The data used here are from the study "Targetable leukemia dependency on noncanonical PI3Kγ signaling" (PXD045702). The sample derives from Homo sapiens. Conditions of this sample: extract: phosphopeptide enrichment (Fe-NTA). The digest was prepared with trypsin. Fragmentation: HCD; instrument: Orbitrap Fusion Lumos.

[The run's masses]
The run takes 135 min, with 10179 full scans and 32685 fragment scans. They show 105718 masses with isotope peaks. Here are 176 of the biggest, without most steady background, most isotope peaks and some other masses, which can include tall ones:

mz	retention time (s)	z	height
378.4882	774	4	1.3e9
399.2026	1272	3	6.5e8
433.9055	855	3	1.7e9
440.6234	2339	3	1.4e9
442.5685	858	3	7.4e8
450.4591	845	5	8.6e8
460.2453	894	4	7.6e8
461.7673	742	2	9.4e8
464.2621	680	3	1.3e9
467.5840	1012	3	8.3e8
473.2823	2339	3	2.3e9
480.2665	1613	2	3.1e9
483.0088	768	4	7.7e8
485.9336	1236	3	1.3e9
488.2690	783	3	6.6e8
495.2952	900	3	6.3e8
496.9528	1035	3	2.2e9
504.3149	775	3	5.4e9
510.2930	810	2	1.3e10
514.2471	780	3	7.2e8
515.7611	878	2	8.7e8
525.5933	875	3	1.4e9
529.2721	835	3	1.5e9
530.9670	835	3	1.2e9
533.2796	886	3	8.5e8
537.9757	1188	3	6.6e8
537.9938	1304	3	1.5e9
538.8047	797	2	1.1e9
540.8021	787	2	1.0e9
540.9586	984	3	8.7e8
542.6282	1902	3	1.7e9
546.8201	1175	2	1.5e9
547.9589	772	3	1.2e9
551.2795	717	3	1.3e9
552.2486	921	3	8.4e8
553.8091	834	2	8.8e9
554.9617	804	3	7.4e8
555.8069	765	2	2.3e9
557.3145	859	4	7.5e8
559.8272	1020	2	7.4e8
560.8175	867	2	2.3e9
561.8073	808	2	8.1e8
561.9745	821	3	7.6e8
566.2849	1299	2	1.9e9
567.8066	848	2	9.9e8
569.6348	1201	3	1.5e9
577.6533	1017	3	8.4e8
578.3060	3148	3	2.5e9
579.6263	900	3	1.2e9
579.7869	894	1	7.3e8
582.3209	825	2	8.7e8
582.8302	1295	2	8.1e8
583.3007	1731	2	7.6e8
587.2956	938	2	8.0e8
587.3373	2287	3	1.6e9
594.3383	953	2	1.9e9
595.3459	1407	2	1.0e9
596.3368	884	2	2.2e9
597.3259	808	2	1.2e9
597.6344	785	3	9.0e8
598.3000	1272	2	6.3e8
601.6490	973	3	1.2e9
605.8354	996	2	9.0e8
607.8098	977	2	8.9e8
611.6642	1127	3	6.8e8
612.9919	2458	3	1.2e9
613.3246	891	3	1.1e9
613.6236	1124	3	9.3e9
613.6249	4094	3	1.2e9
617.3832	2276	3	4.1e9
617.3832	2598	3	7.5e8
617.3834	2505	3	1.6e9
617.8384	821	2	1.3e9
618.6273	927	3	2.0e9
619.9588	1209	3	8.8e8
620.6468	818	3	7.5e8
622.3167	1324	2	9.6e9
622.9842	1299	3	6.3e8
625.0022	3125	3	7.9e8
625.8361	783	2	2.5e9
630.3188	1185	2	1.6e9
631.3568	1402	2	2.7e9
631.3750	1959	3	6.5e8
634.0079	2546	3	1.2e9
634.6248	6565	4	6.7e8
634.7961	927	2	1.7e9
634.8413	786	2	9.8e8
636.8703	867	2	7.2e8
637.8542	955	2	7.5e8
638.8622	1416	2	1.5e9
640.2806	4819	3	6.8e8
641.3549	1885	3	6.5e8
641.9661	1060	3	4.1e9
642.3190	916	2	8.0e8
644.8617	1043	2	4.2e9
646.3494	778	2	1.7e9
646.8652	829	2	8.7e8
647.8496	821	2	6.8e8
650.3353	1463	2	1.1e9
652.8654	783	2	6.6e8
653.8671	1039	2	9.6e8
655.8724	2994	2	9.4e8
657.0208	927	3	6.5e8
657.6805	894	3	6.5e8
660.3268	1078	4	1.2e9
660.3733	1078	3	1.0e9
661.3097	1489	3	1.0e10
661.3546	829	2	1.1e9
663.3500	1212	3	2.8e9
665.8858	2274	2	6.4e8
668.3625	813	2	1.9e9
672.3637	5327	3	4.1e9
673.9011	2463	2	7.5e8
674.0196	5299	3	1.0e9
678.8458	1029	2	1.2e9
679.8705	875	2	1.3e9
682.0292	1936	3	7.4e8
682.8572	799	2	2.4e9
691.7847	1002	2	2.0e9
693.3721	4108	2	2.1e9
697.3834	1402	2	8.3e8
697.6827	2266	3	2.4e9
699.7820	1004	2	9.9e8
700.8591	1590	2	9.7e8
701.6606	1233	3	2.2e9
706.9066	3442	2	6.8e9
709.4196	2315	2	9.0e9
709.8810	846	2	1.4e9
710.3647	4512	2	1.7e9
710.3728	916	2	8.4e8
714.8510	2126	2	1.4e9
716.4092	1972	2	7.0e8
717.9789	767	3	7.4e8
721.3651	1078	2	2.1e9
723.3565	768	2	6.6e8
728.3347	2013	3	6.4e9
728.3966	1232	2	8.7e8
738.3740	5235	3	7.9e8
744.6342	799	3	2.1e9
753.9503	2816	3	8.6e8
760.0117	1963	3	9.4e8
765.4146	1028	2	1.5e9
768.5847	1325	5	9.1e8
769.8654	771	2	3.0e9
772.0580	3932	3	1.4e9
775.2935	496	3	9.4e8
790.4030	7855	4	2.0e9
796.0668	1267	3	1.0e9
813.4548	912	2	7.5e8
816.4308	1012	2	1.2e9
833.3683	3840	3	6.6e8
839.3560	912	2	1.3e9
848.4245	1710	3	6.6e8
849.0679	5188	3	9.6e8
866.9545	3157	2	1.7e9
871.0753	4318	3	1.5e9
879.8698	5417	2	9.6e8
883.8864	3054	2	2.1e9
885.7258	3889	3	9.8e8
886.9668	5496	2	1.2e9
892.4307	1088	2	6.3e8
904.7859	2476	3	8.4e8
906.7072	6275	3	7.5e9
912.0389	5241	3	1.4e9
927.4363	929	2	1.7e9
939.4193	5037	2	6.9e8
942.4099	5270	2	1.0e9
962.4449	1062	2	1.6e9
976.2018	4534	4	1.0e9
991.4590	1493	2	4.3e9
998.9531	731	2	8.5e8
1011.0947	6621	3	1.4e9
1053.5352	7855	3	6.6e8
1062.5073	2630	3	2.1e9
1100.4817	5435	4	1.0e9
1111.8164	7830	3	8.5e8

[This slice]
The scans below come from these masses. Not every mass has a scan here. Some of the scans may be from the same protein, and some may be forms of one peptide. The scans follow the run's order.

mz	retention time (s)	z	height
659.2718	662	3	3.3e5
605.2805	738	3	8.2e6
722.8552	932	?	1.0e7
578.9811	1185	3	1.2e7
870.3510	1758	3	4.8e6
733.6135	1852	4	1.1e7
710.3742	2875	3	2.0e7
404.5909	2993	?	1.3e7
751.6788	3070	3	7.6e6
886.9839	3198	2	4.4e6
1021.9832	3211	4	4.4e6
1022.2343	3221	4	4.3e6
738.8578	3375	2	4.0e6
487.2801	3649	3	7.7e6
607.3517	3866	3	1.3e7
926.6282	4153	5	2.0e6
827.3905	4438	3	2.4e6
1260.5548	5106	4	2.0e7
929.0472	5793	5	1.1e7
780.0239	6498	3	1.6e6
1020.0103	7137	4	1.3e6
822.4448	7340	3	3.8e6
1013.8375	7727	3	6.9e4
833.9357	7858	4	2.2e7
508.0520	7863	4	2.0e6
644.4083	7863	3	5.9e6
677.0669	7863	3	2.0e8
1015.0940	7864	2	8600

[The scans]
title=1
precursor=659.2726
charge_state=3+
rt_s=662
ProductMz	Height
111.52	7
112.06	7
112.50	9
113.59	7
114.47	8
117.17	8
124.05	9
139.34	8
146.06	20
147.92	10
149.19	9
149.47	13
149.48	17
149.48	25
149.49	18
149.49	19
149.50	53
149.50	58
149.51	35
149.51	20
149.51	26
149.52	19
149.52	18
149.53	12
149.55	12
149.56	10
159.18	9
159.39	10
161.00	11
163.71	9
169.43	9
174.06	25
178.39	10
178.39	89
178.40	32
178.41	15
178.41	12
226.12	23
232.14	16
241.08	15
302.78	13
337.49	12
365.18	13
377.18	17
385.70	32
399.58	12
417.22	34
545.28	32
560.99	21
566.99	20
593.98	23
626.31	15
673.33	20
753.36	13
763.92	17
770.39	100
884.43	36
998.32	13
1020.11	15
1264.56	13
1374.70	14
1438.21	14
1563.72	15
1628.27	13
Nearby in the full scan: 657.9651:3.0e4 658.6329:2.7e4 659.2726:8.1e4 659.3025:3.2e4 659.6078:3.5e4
Peak annotations: 232.14 is y2+, 417.22 is y4+, 545.28 is y5+, 673.33 is y6+, 770.39 is y7+, 385.70 is y7++, 884.43 is y8+, 174.06 is b1+, 753.36 is y7-NH3+, 377.18 is y7-NH3++, 146.06 is a1+
Ranking:
* (ac)-MEENNDSTENPQQGQGR 90%

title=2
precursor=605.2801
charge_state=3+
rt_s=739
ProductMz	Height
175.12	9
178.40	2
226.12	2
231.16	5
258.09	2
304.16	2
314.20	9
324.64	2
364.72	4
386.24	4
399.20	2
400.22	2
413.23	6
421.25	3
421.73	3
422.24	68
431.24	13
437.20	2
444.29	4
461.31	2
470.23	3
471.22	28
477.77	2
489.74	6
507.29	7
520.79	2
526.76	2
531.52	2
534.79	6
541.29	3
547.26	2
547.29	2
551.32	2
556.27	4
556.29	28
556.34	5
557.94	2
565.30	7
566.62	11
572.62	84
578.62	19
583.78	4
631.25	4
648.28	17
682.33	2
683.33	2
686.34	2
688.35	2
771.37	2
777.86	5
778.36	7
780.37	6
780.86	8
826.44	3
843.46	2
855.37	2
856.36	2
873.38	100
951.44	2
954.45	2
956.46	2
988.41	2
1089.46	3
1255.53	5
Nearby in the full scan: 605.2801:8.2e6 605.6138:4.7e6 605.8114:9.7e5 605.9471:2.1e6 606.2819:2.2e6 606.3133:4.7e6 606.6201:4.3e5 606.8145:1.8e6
Peak annotations: 175.12 is y1+, 304.16 is y2+, 648.28 is y5+, 324.64 is y5++, 873.38 is y7+, 437.20 is y7++, 988.41 is y8+, 1089.46 is y9+, 461.31 is b1+, 231.16 is b1++, 471.22 is b5++, 583.78 is b7++, 631.25 is y5-NH3+, 855.37 is y7-H2O+, 856.36 is y7-NH3+, 1255.53 is y11-H3PO4+, 314.20 is b3-H3PO4++, 364.72 is b4-H3PO4++, 843.46 is b5-H3PO4+, 422.24 is b5-H3PO4++, 534.79 is b7-H3PO4++, 771.37 is b11-H3PO4++, 572.62 is parent-H3PO4+++, 226.12 is int(PQ), 258.09 is int(PC(cam))
Ranking:
* (tmtpro)-RPS(ph)TDPQPC(cam)SER 98%

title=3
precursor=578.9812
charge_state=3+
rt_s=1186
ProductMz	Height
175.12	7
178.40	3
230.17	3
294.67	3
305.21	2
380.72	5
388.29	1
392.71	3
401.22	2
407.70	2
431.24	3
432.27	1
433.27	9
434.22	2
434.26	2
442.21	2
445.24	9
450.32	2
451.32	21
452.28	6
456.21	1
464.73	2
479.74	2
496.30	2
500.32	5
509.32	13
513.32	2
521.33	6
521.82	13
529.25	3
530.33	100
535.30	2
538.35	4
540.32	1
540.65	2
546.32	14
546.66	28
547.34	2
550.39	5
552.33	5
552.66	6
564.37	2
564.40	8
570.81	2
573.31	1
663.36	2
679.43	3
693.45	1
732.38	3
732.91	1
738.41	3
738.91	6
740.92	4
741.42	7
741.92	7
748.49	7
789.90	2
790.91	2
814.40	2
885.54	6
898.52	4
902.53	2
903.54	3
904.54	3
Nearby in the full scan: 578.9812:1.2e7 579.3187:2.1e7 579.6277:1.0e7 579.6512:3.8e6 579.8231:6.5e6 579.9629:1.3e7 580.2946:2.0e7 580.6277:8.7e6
Peak annotations: 451.32 is y1+, 538.35 is y2+, 748.49 is y4+, 521.33 is y2-NH3+, 380.72 is b4-H3PO4++, 445.24 is b5-H3PO4++, 546.32 is parent-H3PO4+++, 573.31 is parent-NH3+++, 305.21 is cleaved tag, 546.66 is parent-H3PO4+++ isotope
Ranking:
* (tmtpro)-TRES(ph)EPLSK(tmtpro) 80%
* (tmtpro)-T(ph)RESEPLSK(tmtpro) 15%
Same sequence; the site is what is uncertain.

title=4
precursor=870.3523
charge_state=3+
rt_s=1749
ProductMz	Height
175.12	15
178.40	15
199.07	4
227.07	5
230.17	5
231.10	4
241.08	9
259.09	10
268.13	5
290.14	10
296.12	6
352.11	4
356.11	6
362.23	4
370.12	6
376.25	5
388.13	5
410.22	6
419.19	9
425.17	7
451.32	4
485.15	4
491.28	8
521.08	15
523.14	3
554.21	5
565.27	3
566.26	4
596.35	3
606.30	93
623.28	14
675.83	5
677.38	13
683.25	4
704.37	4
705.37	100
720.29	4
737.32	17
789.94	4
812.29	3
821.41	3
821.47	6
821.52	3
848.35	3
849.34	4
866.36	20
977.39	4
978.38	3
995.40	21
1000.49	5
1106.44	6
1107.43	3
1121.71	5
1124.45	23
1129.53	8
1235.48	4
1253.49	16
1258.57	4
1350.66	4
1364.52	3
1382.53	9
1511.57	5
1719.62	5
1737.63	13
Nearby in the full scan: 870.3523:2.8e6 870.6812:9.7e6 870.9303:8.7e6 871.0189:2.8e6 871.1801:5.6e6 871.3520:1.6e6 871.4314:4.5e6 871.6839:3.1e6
Peak annotations: 175.12 is y1+, 290.14 is y2+, 419.19 is y3+, 566.26 is y4+, 623.28 is y5+, 737.32 is y6+, 866.36 is y7+, 995.40 is y8+, 1124.45 is y9+, 1253.49 is y10+, 1382.53 is y11+, 1511.57 is y12+, 362.23 is b1+, 491.28 is b2+, 606.30 is b3+, 705.37 is b4+, 720.29 is y6-NH3+, 848.35 is y7-H2O+, 849.34 is y7-NH3+, 977.39 is y8-H2O+, 978.38 is y8-NH3+, 1106.44 is y9-H2O+, 1107.43 is y9-NH3+, 554.21 is y9-NH3++, 1235.48 is y10-H2O+, 1364.52 is y11-H2O+, 683.25 is y11-NH3++, 812.29 is y13-NH3++, 1000.49 is b7-H3PO4+, 1129.53 is b8-H3PO4+, 1258.57 is b9-H3PO4+, 677.38 is a4+, 231.10 is int(EE-CO), 241.08 is int(EE-H2O), 259.09 is int(EE), 370.12 is int(EEE-H2O), 388.13 is int(EEE), 523.14 is int(PS(ph)EE)
Ranking:
* (tmtpro)-GEDVPS(ph)EEEEEEENGFEDR 99%

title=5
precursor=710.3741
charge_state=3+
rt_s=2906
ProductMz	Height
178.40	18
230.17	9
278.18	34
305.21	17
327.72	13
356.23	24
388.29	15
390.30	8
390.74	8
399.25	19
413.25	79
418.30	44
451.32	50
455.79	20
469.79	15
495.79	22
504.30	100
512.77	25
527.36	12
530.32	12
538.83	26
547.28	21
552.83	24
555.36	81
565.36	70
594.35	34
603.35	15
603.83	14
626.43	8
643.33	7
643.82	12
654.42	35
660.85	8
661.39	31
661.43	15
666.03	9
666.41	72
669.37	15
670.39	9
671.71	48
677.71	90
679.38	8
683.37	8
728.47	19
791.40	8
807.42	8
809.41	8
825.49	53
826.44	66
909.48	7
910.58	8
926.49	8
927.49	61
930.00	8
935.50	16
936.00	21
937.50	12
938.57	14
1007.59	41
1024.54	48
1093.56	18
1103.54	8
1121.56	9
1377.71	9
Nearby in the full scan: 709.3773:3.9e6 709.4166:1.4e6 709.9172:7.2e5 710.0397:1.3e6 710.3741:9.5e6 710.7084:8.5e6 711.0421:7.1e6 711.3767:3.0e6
Peak annotations: 451.32 is y1+, 565.36 is y2+, 666.41 is y3+, 826.44 is y4+, 927.49 is y5+, 1024.54 is y6+, 512.77 is y6++, 418.30 is b1+, 555.36 is b2+, 278.18 is b2++, 654.42 is b3+, 327.72 is b3++, 356.23 is b4++, 825.49 is b5+, 413.25 is b5++, 938.57 is b6+, 469.79 is b6++, 809.41 is y4-NH3+, 909.48 is y5-H2O+, 1093.56 is y7-H3PO4+, 547.28 is y7-H3PO4++, 603.83 is y8-H3PO4++, 660.85 is y9-H3PO4++, 1377.71 is y10-H3PO4+, 807.42 is y12-H3PO4++, 1007.59 is b7-H3PO4+, 504.30 is b7-H3PO4++, 552.83 is b8-H3PO4++, 603.35 is b9-H3PO4++, 643.33 is b9-H2O++, 643.82 is b9-NH3++, 683.37 is b10-H3PO4++, 390.30 is a1+, 527.36 is a2+, 626.43 is a3+, 910.58 is a6+, 677.71 is parent-H3PO4+++, 305.21 is cleaved tag
Ranking:
* (tmtpro)-LHVGNIS(ph)PTC(cam)TNK(tmtpro) 99%

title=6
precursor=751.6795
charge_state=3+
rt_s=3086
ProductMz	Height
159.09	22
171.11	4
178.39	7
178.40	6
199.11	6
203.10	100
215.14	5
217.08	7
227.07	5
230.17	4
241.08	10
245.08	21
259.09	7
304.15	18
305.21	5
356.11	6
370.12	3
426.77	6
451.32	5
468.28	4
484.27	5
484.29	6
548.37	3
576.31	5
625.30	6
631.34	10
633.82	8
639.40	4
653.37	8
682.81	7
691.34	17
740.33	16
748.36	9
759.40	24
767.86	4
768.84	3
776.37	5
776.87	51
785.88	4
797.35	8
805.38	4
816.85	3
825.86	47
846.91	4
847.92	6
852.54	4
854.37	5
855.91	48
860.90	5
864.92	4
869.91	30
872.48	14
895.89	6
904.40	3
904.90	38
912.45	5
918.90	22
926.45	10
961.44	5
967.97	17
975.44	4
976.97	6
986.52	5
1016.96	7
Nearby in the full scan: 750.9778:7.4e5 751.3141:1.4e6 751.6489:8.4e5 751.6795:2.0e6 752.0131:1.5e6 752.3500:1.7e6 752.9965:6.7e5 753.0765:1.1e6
Peak annotations: 203.10 is y2+, 304.15 is y3+, 852.54 is b2+, 426.77 is b2++, 484.29 is b3++, 625.30 is b5++, 682.81 is b6++, 740.33 is b7++, 768.84 is b8++, 797.35 is b9++, 825.86 is b10++, 918.90 is b11++, 975.44 is b12++, 576.31 is b5-H3PO4++, 633.82 is b6-H3PO4++, 691.34 is b7-H3PO4++, 748.36 is b9-H3PO4++, 776.87 is b10-H3PO4++, 816.85 is b10-H2O++, 869.91 is b11-H3PO4++, 926.45 is b12-H3PO4++, 976.97 is b13-H3PO4++, 1016.96 is b13-H2O++, 171.11 is int(TP-CO), 199.11 is int(TP), 215.14 is int(IT), 159.09 is imm. W, 305.21 is cleaved tag
Ranking:
* (tmtpro)-K(tmtpro)DDS(ph)DDDGGGWITPS 99%

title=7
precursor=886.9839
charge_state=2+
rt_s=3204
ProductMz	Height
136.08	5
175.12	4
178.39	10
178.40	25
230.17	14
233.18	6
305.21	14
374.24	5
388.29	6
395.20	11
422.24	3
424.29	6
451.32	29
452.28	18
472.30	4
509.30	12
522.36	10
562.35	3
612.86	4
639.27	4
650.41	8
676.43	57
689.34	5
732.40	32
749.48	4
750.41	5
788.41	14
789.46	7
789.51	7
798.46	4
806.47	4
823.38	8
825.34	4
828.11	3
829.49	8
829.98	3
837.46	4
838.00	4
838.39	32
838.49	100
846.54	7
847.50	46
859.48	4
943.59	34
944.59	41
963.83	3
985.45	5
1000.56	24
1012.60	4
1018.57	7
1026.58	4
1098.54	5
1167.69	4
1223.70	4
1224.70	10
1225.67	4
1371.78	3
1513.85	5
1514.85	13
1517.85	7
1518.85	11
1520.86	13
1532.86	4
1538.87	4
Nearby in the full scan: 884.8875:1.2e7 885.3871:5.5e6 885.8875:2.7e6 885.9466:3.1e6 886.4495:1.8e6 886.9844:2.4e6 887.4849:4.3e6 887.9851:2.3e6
Peak annotations: 451.32 is y1+, 522.36 is y2+, 650.41 is y3+, 749.48 is y4+, 846.54 is y5+, 943.59 is y6+, 472.30 is y6++, 452.28 is b1+, 509.30 is b2+, 1012.60 is y7-H3PO4+, 1223.70 is y10-H3PO4+, 732.40 is b5-H3PO4+, 424.29 is a1+, 838.00 is parent-H3PO4++, 422.24 is int(PPVQ), 305.21 is cleaved tag, 944.59 is y6+ isotope
Ranking:
* (tmtpro)-FGPGS(ph)PPVQAK(tmtpro) 99%

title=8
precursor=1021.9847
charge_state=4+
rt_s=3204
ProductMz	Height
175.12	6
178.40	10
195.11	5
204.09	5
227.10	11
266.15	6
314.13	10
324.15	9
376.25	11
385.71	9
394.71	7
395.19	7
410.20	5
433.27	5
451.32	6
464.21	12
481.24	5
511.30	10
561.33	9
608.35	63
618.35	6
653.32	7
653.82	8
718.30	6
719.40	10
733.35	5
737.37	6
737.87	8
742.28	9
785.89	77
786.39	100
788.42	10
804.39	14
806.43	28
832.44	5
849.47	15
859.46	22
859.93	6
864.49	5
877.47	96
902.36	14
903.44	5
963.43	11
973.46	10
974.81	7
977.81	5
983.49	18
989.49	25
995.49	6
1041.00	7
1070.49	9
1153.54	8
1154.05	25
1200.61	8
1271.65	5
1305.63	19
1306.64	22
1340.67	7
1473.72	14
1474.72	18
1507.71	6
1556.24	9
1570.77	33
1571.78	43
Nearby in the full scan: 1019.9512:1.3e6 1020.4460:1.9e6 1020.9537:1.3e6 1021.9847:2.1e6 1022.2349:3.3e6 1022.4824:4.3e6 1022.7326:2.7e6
Peak annotations: 175.12 is y1+, 511.30 is y5+, 608.35 is y6+, 832.44 is y8+, 1305.63 is y13+, 653.32 is y13++, 1473.72 is y15+, 737.37 is y15++, 1570.77 is y16+, 785.89 is y16++, 1153.54 is y23++, 376.25 is b1+, 433.27 is b2+, 561.33 is b3+, 618.35 is b4+, 719.40 is b5+, 806.43 is b6+, 877.47 is b7+, 1200.61 is b10+, 1271.65 is b11+, 788.42 is b6-H2O+, 859.46 is b7-H2O+, 1340.67 is b12-H3PO4+, 849.47 is a7+, 195.11 is int(PP), 227.10 is int(PE), 266.15 is int(APP), 314.13 is int(PES), 324.15 is int(PPE), 395.19 is int(APPE), 653.82 is y13++ isotope, 737.87 is y15++ isotope, 786.39 is y16++ isotope, 1154.05 is y23++ isotope, 1306.64 is y13+ isotope, 1474.72 is y15+ isotope, 1571.78 is y16+ isotope
Ranking:
* (tmtpro)-AGQGTSAPPEAS(ph)PTAAPESSTSFPPAPTSGMSHPPPAAR isolated at M+1 75%

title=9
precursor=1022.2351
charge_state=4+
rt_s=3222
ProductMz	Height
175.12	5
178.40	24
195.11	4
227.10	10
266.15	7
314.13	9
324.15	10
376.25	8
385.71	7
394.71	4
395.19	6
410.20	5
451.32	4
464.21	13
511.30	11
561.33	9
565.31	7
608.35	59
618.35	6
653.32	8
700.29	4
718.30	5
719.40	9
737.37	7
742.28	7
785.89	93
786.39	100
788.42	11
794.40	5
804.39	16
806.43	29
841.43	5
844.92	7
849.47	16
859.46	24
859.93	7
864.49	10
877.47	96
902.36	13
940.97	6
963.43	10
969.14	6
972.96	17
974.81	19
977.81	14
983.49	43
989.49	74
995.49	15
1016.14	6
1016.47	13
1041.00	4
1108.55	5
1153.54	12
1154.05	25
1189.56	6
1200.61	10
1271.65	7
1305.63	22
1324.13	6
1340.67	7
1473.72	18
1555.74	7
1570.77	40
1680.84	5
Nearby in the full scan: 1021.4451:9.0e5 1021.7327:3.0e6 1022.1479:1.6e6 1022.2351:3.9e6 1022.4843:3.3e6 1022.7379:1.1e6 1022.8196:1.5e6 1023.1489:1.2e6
Peak annotations: 175.12 is y1+, 511.30 is y5+, 608.35 is y6+, 1305.63 is y13+, 653.32 is y13++, 1473.72 is y15+, 737.37 is y15++, 1570.77 is y16+, 785.89 is y16++, 1153.54 is y23++, 376.25 is b1+, 561.33 is b3+, 618.35 is b4+, 719.40 is b5+, 806.43 is b6+, 877.47 is b7+, 1200.61 is b10+, 1271.65 is b11+, 788.42 is b6-H2O+, 859.46 is b7-H2O+, 1340.67 is b12-H3PO4+, 1680.84 is b16-H3PO4+, 849.47 is a7+, 195.11 is int(PP), 227.10 is int(PE), 266.15 is int(APP), 314.13 is int(PES), 324.15 is int(PPE), 395.19 is int(APPE), 786.39 is y16++ isotope, 1154.05 is y23++ isotope
Ranking:
* (tmtpro)-AGQGTSAPPEAS(ph)PTAAPESSTSFPPAPTSGMSHPPPAAR isolated at M+2 85%

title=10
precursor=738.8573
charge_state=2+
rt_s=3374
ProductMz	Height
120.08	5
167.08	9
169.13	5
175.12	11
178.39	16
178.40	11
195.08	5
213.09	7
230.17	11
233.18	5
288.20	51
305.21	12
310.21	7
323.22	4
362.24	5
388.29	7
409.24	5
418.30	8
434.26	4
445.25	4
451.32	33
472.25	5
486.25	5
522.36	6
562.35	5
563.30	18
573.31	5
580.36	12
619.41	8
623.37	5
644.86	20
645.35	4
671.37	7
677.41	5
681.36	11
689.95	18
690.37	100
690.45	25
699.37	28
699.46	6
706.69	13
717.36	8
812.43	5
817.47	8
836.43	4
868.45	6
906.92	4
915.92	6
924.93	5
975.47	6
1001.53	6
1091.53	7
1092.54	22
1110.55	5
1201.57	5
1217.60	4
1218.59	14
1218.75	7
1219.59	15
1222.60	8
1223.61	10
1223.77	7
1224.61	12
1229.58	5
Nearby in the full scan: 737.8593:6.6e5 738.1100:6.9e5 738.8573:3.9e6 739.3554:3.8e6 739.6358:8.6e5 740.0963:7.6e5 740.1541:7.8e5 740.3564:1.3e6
Peak annotations: 175.12 is y1+, 288.20 is y2+, 645.35 is y5+, 418.30 is b1+, 1091.53 is b7-H3PO4+, 305.21 is cleaved tag
Ranking:
* (tmtpro)-LS(ph)C(cam)SLEDLR 50%
* (tmtpro)-LSC(cam)S(ph)LEDLR 40%
Same sequence; the site is what is uncertain.

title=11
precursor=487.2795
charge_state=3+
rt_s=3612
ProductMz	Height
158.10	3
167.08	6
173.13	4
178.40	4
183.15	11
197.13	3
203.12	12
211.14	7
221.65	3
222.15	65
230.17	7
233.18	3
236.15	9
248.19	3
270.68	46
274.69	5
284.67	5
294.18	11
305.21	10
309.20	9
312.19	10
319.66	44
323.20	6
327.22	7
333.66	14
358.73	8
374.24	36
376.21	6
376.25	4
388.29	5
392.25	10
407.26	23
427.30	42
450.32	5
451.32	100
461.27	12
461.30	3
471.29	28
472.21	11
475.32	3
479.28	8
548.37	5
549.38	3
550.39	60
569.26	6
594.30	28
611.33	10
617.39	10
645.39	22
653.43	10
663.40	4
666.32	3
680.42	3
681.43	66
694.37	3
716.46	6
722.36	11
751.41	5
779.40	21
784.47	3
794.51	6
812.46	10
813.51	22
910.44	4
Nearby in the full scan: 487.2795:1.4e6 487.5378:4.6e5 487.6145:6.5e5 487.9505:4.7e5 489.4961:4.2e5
Peak annotations: 451.32 is y1+, 550.39 is y2+, 681.43 is y3+, 794.51 is y4+, 472.21 is b1+, 569.26 is b2+, 666.32 is b3+, 779.40 is b4+, 910.44 is b5+, 471.29 is b2-H3PO4+, 812.46 is b5-H3PO4+, 751.41 is a4+, 305.21 is cleaved tag
Ranking:
* (tmtpro)-S(ph)PPLMVK(tmtpro) 99%

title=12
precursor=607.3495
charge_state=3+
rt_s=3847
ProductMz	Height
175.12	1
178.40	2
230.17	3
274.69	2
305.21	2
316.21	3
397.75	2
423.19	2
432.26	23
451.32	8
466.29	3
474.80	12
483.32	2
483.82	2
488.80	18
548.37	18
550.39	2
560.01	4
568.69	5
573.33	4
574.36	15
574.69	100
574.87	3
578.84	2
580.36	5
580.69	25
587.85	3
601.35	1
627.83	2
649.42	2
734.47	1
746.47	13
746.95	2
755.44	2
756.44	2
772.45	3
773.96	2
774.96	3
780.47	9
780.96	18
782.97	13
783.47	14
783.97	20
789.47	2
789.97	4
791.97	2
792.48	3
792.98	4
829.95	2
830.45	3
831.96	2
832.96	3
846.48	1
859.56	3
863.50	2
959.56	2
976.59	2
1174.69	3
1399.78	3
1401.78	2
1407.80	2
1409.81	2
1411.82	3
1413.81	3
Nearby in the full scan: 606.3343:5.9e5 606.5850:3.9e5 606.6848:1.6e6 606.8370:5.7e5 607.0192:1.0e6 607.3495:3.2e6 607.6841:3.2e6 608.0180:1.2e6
Peak annotations: 451.32 is y1+, 548.37 is y2+, 274.69 is y2++, 649.42 is y3+, 746.47 is y4+, 859.56 is y5+, 316.21 is b3++, 397.75 is b4++, 863.50 is b5-H3PO4+, 432.26 is b5-H3PO4++, 976.59 is b6-H3PO4+, 488.80 is b6-H3PO4++, 1174.69 is b8-H3PO4+, 587.85 is b8-H3PO4++, 627.83 is b8-H2O++, 574.69 is parent-H3PO4+++, 601.35 is parent-H2O+++, 305.21 is cleaved tag
Ranking:
* (tmtpro)-GLRYS(ph)LPTPK(tmtpro) 99%

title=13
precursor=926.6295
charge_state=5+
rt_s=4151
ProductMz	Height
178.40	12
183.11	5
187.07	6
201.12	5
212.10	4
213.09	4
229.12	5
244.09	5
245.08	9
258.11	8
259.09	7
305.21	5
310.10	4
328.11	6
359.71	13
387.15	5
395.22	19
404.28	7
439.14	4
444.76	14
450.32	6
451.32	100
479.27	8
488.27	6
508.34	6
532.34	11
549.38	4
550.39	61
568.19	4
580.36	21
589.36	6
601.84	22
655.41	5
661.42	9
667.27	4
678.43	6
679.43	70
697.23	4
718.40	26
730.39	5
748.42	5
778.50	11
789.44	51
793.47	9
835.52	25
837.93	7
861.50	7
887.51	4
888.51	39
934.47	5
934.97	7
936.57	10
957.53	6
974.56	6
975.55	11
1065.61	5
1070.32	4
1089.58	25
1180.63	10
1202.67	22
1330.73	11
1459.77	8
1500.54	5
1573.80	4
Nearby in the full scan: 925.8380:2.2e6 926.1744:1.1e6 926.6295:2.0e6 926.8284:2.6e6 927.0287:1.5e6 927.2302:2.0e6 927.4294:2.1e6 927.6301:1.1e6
Peak annotations: 451.32 is y1+, 550.39 is y2+, 679.43 is y3+, 778.50 is y4+, 835.52 is y5+, 936.57 is y6+, 1065.61 is y7+, 1180.63 is y8+, 404.28 is b1+, 532.34 is b2+, 589.36 is b3+, 718.40 is b4+, 789.44 is b5+, 888.51 is b6+, 975.55 is b7+, 1089.58 is b8+, 1202.67 is b9+, 1330.73 is b10+, 1459.77 is b11+, 1573.80 is b12+, 661.42 is y3-H2O+, 957.53 is b7-H2O+, 183.11 is int(TV-H2O), 187.07 is int(GE), 201.12 is int(TV), 229.12 is int(EV), 244.09 is int(EN), 245.08 is int(DE), 258.11 is int(QE), 259.09 is int(EE), 387.15 is int(QEE), 305.21 is cleaved tag
Ranking:
* (tmtpro)-VQGEAVSNIQENTQT(ph)PTVQEES(ph)EEEEVDETGVEVK(tmtpro) 55%
* (tmtpro)-VQGEAVSNIQENTQT(ph)PT(ph)VQEESEEEEVDETGVEVK(tmtpro) 25%
* (tmtpro)-VQGEAVSNIQENTQTPT(ph)VQEES(ph)EEEEVDETGVEVK(tmtpro) 10%
Same sequence; the site is what is uncertain.

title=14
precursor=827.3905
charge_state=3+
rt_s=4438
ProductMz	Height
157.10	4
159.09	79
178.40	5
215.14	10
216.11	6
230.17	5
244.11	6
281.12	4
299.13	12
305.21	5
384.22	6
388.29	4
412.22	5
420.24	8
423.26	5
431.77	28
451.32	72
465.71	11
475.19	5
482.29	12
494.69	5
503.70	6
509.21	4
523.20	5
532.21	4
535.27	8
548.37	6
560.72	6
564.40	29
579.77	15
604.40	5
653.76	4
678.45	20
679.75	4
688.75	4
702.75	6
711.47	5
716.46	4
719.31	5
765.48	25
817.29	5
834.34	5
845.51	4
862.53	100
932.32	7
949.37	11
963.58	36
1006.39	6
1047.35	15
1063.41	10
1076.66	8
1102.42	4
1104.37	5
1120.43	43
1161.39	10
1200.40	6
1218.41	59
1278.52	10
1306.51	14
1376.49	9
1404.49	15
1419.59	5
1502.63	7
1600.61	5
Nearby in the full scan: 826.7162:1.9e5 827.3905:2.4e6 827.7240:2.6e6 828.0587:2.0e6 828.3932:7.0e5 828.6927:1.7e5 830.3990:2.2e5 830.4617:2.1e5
Peak annotations: 451.32 is y1+, 564.40 is y2+, 678.45 is y3+, 765.48 is y4+, 862.53 is y5+, 431.77 is y5++, 963.58 is y6+, 482.29 is y6++, 1076.66 is y7+, 420.24 is b1+, 535.27 is b2+, 817.29 is b4+, 932.32 is b5+, 1047.35 is b6+, 1104.37 is b7+, 1161.39 is b8+, 1218.41 is b9+, 1404.49 is b10+, 845.51 is y5-NH3+, 423.26 is y5-NH3++, 719.31 is b4-H3PO4+, 834.34 is b5-H3PO4+, 949.37 is b6-H3PO4+, 1006.39 is b7-H3PO4+, 1063.41 is b8-H3PO4+, 1120.43 is b9-H3PO4+, 1200.40 is b9-H2O+, 1306.51 is b10-H3PO4+, 1419.59 is b11-H3PO4+, 1600.61 is b12-H2O+, 1376.49 is a10+, 215.14 is int(IT), 216.11 is int(GW-CO), 244.11 is int(GW), 281.12 is int(PSN-H2O), 299.13 is int(PSN), 412.22 is int(PSNI), 159.09 is imm. W, 305.21 is cleaved tag
Ranking:
* (tmtpro)-DDS(ph)DDDGGGWITPSNIK(tmtpro) 99%

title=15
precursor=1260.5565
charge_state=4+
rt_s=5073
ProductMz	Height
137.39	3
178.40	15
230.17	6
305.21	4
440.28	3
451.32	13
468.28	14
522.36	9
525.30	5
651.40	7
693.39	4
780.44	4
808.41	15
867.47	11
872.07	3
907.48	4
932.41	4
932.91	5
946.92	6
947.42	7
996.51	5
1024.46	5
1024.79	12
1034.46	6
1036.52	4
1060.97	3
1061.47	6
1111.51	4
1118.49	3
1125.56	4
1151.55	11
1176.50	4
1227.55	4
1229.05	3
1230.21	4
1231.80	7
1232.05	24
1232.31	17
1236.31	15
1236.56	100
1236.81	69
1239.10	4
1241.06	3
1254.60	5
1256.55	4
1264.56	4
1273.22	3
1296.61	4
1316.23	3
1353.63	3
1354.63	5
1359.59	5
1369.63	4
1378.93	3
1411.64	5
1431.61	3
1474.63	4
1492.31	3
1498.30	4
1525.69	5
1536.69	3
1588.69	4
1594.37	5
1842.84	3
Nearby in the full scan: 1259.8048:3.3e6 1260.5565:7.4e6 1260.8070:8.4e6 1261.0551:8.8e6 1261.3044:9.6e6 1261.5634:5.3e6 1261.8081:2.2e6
Peak annotations: nothing assigned
Ranking: unassigned

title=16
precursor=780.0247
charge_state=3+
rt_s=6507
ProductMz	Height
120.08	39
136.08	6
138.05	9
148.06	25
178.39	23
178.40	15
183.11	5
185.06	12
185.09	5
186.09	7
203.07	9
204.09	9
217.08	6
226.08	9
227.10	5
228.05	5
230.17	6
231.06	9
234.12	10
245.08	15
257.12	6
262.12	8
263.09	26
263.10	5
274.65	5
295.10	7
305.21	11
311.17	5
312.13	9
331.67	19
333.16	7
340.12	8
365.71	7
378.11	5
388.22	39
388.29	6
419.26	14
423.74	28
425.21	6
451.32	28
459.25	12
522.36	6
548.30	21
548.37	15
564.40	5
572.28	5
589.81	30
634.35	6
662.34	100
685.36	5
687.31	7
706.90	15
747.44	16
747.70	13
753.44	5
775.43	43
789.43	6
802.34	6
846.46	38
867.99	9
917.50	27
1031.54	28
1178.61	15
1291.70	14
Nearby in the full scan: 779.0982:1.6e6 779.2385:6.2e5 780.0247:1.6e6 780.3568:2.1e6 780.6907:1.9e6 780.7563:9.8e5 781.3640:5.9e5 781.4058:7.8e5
Peak annotations: 148.06 is y1+, 263.09 is y2+, 378.11 is y3+, 419.26 is b1+, 548.30 is b2+, 662.34 is b3+, 775.43 is b4+, 846.46 is b5+, 917.50 is b6+, 1031.54 is b7+, 1178.61 is b8+, 1291.70 is b9+, 245.08 is y2-H2O+, 634.35 is a3+, 747.44 is a4+, 186.09 is int(AN), 203.07 is int(DD-CO), 231.06 is int(DD), 234.12 is int(NF-CO), 257.12 is int(AAN), 262.12 is int(NF), 263.10 is int(FD), 333.16 is int(ANF), 120.08 is imm. F, 305.21 is cleaved tag
Ranking:
* (tmtpro)-NENLAANFLLS(ph)QNFDDE 99%

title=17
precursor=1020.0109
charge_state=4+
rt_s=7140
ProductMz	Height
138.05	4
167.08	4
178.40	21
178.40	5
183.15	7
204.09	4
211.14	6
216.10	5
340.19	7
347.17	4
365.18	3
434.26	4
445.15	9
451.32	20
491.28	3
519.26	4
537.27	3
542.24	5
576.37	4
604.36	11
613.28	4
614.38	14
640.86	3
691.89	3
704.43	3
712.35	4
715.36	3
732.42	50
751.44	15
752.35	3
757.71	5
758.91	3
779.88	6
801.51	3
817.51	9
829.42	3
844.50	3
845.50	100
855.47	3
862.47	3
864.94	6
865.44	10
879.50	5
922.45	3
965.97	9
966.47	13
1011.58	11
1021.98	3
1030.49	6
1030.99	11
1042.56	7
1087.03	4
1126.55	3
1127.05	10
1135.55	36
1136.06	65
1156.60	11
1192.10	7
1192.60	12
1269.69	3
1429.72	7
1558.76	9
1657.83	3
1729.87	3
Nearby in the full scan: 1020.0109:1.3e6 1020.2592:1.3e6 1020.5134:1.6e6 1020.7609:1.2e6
Peak annotations: 451.32 is y1+, 614.38 is y2+, 751.44 is y3+, 879.50 is y4+, 1042.56 is y5+, 1156.60 is y6+, 1269.69 is y7+, 1429.72 is y8+, 715.36 is y8++, 1558.76 is y9+, 779.88 is y9++, 1657.83 is y10+, 829.42 is y10++, 864.94 is y11++, 922.45 is y12++, 965.97 is y13++, 1030.49 is y14++, 1087.03 is y15++, 1135.55 is y16++, 1192.10 is y17++, 434.26 is b1+, 491.28 is b2+, 604.36 is b3+, 732.42 is b4+, 845.50 is b5+, 862.47 is y4-NH3+, 1021.98 is y14-NH3++, 1126.55 is y16-H2O++, 1127.05 is y16-NH3++, 1011.58 is b7-H3PO4+, 576.37 is a3+, 704.43 is a4+, 817.51 is a5+, 183.15 is int(LP-CO), 211.14 is int(LP), 216.10 is int(SQ), 340.19 is int(PLE), 519.26 is int(LNYQ), 542.24 is int(PLESD), 613.28 is int(PLESDA), 865.44 is y11++ isotope, 966.47 is y13++ isotope, 1030.99 is y14++ isotope, 1136.06 is y16++ isotope, 1192.60 is y17++ isotope
Ranking:
* (tmtpro)-EGLQLPS(ph)PTATSQLPLESDAVEC(cam)LNYQHYK(tmtpro) 90%

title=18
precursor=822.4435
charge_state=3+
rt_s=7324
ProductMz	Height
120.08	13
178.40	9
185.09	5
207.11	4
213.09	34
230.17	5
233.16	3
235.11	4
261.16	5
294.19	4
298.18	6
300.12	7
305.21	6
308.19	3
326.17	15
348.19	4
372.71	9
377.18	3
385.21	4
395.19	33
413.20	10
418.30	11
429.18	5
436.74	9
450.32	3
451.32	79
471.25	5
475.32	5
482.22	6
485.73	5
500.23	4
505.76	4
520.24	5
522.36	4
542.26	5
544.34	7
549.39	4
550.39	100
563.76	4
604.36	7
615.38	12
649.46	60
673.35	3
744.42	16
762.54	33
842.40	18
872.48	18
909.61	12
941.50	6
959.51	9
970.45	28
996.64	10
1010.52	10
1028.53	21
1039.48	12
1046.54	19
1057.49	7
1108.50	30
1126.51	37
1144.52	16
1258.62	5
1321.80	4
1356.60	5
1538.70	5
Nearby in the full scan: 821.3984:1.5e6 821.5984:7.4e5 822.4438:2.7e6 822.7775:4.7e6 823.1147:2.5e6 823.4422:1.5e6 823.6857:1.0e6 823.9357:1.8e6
Peak annotations: 451.32 is y1+, 550.39 is y2+, 649.46 is y3+, 762.54 is y4+, 909.61 is y5+, 996.64 is y6+, 1321.80 is y9+, 418.30 is b1+, 475.32 is b2+, 842.40 is b5+, 970.45 is b6+, 1057.49 is b7+, 1144.52 is b8+, 1356.60 is b10+, 604.36 is y8-NH3++, 544.34 is b3-H3PO4+, 615.38 is b4-H3PO4+, 744.42 is b5-H3PO4+, 872.48 is b6-H3PO4+, 959.51 is b7-H3PO4+, 1039.48 is b7-H2O+, 1046.54 is b8-H3PO4+, 1126.51 is b8-H2O+, 1258.62 is b10-H3PO4+, 1538.70 is b12-H2O+, 185.09 is int(SP), 207.11 is int(SF-CO), 213.09 is int(PD), 233.16 is int(FL-CO), 235.11 is int(SF), 261.16 is int(FL), 300.12 is int(SPD), 326.17 is int(PDL), 348.19 is int(LSF), 413.20 is int(SPDL), 673.35 is int(PDLSFL), 120.08 is imm. F, 305.21 is cleaved tag
Ranking:
* (tmtpro)-LGS(ph)AEQSSPDLSFLVVK(tmtpro) 99%

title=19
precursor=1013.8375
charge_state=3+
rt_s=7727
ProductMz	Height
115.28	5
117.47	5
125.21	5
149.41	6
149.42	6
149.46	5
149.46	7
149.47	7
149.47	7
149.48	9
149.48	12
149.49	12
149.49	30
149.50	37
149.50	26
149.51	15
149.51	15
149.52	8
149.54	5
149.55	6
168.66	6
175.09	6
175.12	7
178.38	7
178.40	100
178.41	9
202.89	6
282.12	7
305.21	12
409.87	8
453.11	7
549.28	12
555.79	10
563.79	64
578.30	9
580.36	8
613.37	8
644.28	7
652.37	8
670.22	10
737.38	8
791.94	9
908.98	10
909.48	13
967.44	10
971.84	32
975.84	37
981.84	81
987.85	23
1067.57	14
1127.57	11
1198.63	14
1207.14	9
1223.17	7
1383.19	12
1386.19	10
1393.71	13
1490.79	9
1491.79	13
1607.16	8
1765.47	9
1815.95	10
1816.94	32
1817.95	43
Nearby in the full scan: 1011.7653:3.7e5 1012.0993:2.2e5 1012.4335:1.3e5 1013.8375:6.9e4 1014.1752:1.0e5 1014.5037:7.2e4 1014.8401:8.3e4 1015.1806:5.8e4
Peak annotations: nothing assigned
Ranking: unidentified

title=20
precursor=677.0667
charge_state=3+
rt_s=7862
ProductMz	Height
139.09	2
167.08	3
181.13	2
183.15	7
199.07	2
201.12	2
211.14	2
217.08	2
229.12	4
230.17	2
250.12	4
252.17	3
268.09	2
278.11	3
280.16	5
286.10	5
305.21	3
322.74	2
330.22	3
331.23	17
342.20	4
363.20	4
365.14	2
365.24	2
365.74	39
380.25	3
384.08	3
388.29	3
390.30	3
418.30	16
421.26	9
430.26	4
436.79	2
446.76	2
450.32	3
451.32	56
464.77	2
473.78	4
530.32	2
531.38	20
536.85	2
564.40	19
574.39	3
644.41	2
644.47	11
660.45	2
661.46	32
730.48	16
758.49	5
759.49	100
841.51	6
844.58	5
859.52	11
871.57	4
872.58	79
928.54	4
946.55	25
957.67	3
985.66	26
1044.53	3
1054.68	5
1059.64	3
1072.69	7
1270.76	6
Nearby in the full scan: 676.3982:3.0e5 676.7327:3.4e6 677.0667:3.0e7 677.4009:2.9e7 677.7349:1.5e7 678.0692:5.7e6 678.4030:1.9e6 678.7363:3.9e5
Peak annotations: 451.32 is y1+, 564.40 is y2+, 661.46 is y3+, 331.23 is y3++, 1044.53 is y6+, 418.30 is b1+, 531.38 is b2+, 644.47 is b3+, 759.49 is b4+, 872.58 is b5+, 985.66 is b6+, 1072.69 is b7+, 730.48 is y4-H3PO4+, 365.74 is y4-H3PO4++, 859.52 is y5-H3PO4+, 430.26 is y5-H3PO4++, 946.55 is y6-H3PO4+, 473.78 is y6-H3PO4++, 1059.64 is y7-H3PO4+, 530.32 is y7-H3PO4++, 1054.68 is b7-H2O+, 1270.76 is b9-H3PO4+, 390.30 is a1+, 844.58 is a5+, 957.67 is a6+, 644.41 is parent-H3PO4+++, 183.15 is int(PI-CO), 199.07 is int(SE-H2O), 201.12 is int(IS), 211.14 is int(PI), 217.08 is int(SE), 229.12 is int(LD), 342.20 is int(ILD), 384.08 is int(SES(ph)), 305.21 is cleaved tag
Ranking:
* (tmtpro)-IILDLISES(ph)PIK(tmtpro) 99%

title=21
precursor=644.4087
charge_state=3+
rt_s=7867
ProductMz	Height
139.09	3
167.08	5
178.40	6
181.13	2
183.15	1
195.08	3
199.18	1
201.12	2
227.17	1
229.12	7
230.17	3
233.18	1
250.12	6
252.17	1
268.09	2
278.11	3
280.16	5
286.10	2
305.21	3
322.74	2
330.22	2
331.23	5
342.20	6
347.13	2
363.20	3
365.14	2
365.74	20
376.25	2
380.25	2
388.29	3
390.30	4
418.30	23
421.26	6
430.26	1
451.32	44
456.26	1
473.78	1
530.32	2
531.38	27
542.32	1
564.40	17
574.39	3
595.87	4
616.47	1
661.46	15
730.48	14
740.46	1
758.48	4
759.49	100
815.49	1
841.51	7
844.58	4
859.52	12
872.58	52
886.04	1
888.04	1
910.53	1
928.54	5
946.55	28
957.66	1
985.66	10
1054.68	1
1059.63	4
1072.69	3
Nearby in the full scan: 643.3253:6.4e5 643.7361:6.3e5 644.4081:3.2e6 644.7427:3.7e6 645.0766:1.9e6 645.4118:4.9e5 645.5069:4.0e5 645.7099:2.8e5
Relative to scan 20, the neutral mass is about 97.97 Da lighter. Recurring here: scan 20's b4+, b5+, b6+, b7+, y1+, y2+, y3+ and y3++. Shifted by that mass: that scan's y6+ to 946.55.
Peak annotations: 451.32 is y1+, 564.40 is y2+, 661.46 is y3+, 331.23 is y3++, 730.48 is y4+, 365.74 is y4++, 859.52 is y5+, 430.26 is y5++, 946.55 is y6+, 473.78 is y6++, 1059.63 is y7+, 530.32 is y7++, 418.30 is b1+, 531.38 is b2+, 759.49 is b4+, 872.58 is b5+, 985.66 is b6+, 1072.69 is b7+, 841.51 is y5-H2O+, 421.26 is y5-H2O++, 928.54 is y6-H2O+, 1054.68 is b7-H2O+, 390.30 is a1+, 616.47 is a3+, 844.58 is a5+, 957.66 is a6+, 139.09 is int(S(-h2o)P-CO), 167.08 is int(S(-h2o)P), 199.18 is int(IL-CO), 201.12 is int(IS), 227.17 is int(IL), 229.12 is int(LD), 268.09 is int(SES(-h2o)-H2O), 280.16 is int(S(-h2o)PI), 286.10 is int(SES(-h2o)), 342.20 is int(ILD), 305.21 is cleaved tag
Ranking:
* (tmtpro)-IILDLISES(-h2o)PIK(tmtpro) 90%

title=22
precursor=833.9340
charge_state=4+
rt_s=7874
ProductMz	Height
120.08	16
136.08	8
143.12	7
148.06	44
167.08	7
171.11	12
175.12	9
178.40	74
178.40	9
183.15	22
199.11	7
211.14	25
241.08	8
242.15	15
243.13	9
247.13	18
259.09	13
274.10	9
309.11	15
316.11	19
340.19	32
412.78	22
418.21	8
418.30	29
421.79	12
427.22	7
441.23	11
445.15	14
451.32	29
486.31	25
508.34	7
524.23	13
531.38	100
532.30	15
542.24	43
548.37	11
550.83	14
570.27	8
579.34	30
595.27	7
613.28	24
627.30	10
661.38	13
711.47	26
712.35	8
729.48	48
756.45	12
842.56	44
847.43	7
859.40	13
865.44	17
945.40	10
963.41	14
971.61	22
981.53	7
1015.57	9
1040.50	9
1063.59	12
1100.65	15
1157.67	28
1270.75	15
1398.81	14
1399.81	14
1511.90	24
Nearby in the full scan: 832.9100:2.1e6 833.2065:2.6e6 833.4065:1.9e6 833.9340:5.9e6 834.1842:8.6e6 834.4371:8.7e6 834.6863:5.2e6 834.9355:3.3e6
Peak annotations: 148.06 is y1+, 247.13 is y2+, 859.40 is y8+, 418.30 is b1+, 531.38 is b2+, 729.48 is b4+, 842.56 is b5+, 971.61 is b6+, 1100.65 is b7+, 1157.67 is b8+, 1270.75 is b9+, 1398.81 is b10+, 1511.90 is b11+, 711.47 is b4-H2O+, 274.10 is int(SDA), 316.11 is int(EEG), 340.19 is int(PLE), 427.22 is int(PLES), 441.23 is int(PTLE), 542.24 is int(PLESD), 570.27 is int(PTLEE), 613.28 is int(PLESDA), 627.30 is int(PTLEEG), 1399.81 is b10+ isotope
Ranking:
* (tmtpro)-IIPTLEEGLQLPS(ph)PTATSQLPLESDAVE 60%
* (tmtpro)-IIPTLEEGLQLPSPTATS(ph)QLPLESDAVE 15%
* (tmtpro)-IIPTLEEGLQLPSPTAT(ph)SQLPLESDAVE 5%
* (tmtpro)-IIPTLEEGLQLPSPT(ph)ATSQLPLESDAVE 5%
Same sequence; the site is what is uncertain.

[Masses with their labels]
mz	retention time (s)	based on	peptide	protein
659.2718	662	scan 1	(ac)-MEENNDSTENPQQGQGR	ARHGAP24
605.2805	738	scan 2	(tmtpro)-RPS(ph)TDPQPC(cam)SER	NKD2
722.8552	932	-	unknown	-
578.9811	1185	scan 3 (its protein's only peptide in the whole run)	(tmtpro)-TRES(ph)EPLSK(tmtpro) (site uncertain)	SLC16A7 (rests on one peptide)
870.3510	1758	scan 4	(tmtpro)-GEDVPS(ph)EEEEEEENGFEDR	NOB1
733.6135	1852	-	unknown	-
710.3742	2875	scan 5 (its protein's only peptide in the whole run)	(tmtpro)-LHVGNIS(ph)PTC(cam)TNK(tmtpro)	RBM4 (rests on one peptide)
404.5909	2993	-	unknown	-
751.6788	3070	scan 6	(tmtpro)-K(tmtpro)DDS(ph)DDDGGGWITPS	NOB1
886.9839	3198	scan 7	(tmtpro)-FGPGS(ph)PPVQAK(tmtpro)	NKD2
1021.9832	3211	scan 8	(tmtpro)-AGQGTSAPPEAS(ph)PTAAPESSTSFPPAPTSGMSHPPPAAR isolated at M+1 (uncertain)	RAD23A, if the peptide is right
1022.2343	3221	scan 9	(tmtpro)-AGQGTSAPPEAS(ph)PTAAPESSTSFPPAPTSGMSHPPPAAR isolated at M+2	RAD23A
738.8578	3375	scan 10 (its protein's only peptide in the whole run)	(tmtpro)-LS(ph)C(cam)SLEDLR (site uncertain)	PPFIBP2 (rests on one peptide)
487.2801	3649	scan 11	(tmtpro)-S(ph)PPLMVK(tmtpro)	ARHGAP24
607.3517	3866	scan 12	(tmtpro)-GLRYS(ph)LPTPK(tmtpro)	NOB1
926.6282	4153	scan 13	(tmtpro)-VQGEAVSNIQENTQT(ph)PTVQEES(ph)EEEEVDETGVEVK(tmtpro) (site uncertain)	NACA
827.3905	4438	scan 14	(tmtpro)-DDS(ph)DDDGGGWITPSNIK(tmtpro)	NOB1
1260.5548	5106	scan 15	unknown	-
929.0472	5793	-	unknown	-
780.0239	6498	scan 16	(tmtpro)-NENLAANFLLS(ph)QNFDDE	RAD23A
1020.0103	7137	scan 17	(tmtpro)-EGLQLPS(ph)PTATSQLPLESDAVEC(cam)LNYQHYK(tmtpro)	HNRNPK
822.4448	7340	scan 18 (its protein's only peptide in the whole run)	(tmtpro)-LGS(ph)AEQSSPDLSFLVVK(tmtpro)	PRIMPOL (rests on one peptide)
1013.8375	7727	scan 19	unknown	-
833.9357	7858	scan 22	(tmtpro)-IIPTLEEGLQLPS(ph)PTATSQLPLESDAVE (site uncertain)	HNRNPK
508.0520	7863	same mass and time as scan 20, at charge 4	(tmtpro)-IILDLISES(ph)PIK(tmtpro)	HNRNPK
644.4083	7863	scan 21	(tmtpro)-IILDLISES(-h2o)PIK(tmtpro)	HNRNPK
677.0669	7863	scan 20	(tmtpro)-IILDLISES(ph)PIK(tmtpro)	HNRNPK
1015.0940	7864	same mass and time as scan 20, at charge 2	(tmtpro)-IILDLISES(ph)PIK(tmtpro)	HNRNPK

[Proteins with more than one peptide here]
- Scans 1 and 11: 2 peptides of Rho GTPase-activating protein 24 (ARHGAP24, Q8N264). These scans cover residues 1-17 and 415-421 of its 748 residues.
- Scans 2 and 7: 2 peptides of Protein naked cuticle homolog 2 (NKD2, Q969F2). These scans cover residues 221-232 and 260-270 of its 451 residues.
- Scans 4, 6, 12 and 14: 4 peptides of RNA-binding protein NOB1 (NOB1, Q9ULX3). These scans cover residues 179-215 and 321-330 of its 412 residues.
- Scans 9 and 16: 2 peptides of UV excision repair protein RAD23 homolog A (RAD23A, P54725). These scans cover residues 81-119 and 347-363 of its 363 residues. Scan 8 may belong here too.
- Scans 17, 20, 21 and 22: 3 peptides of Heterogeneous nuclear ribonucleoprotein K (HNRNPK, P61978). These scans cover residues 104-139 and 208-219 of its 463 residues.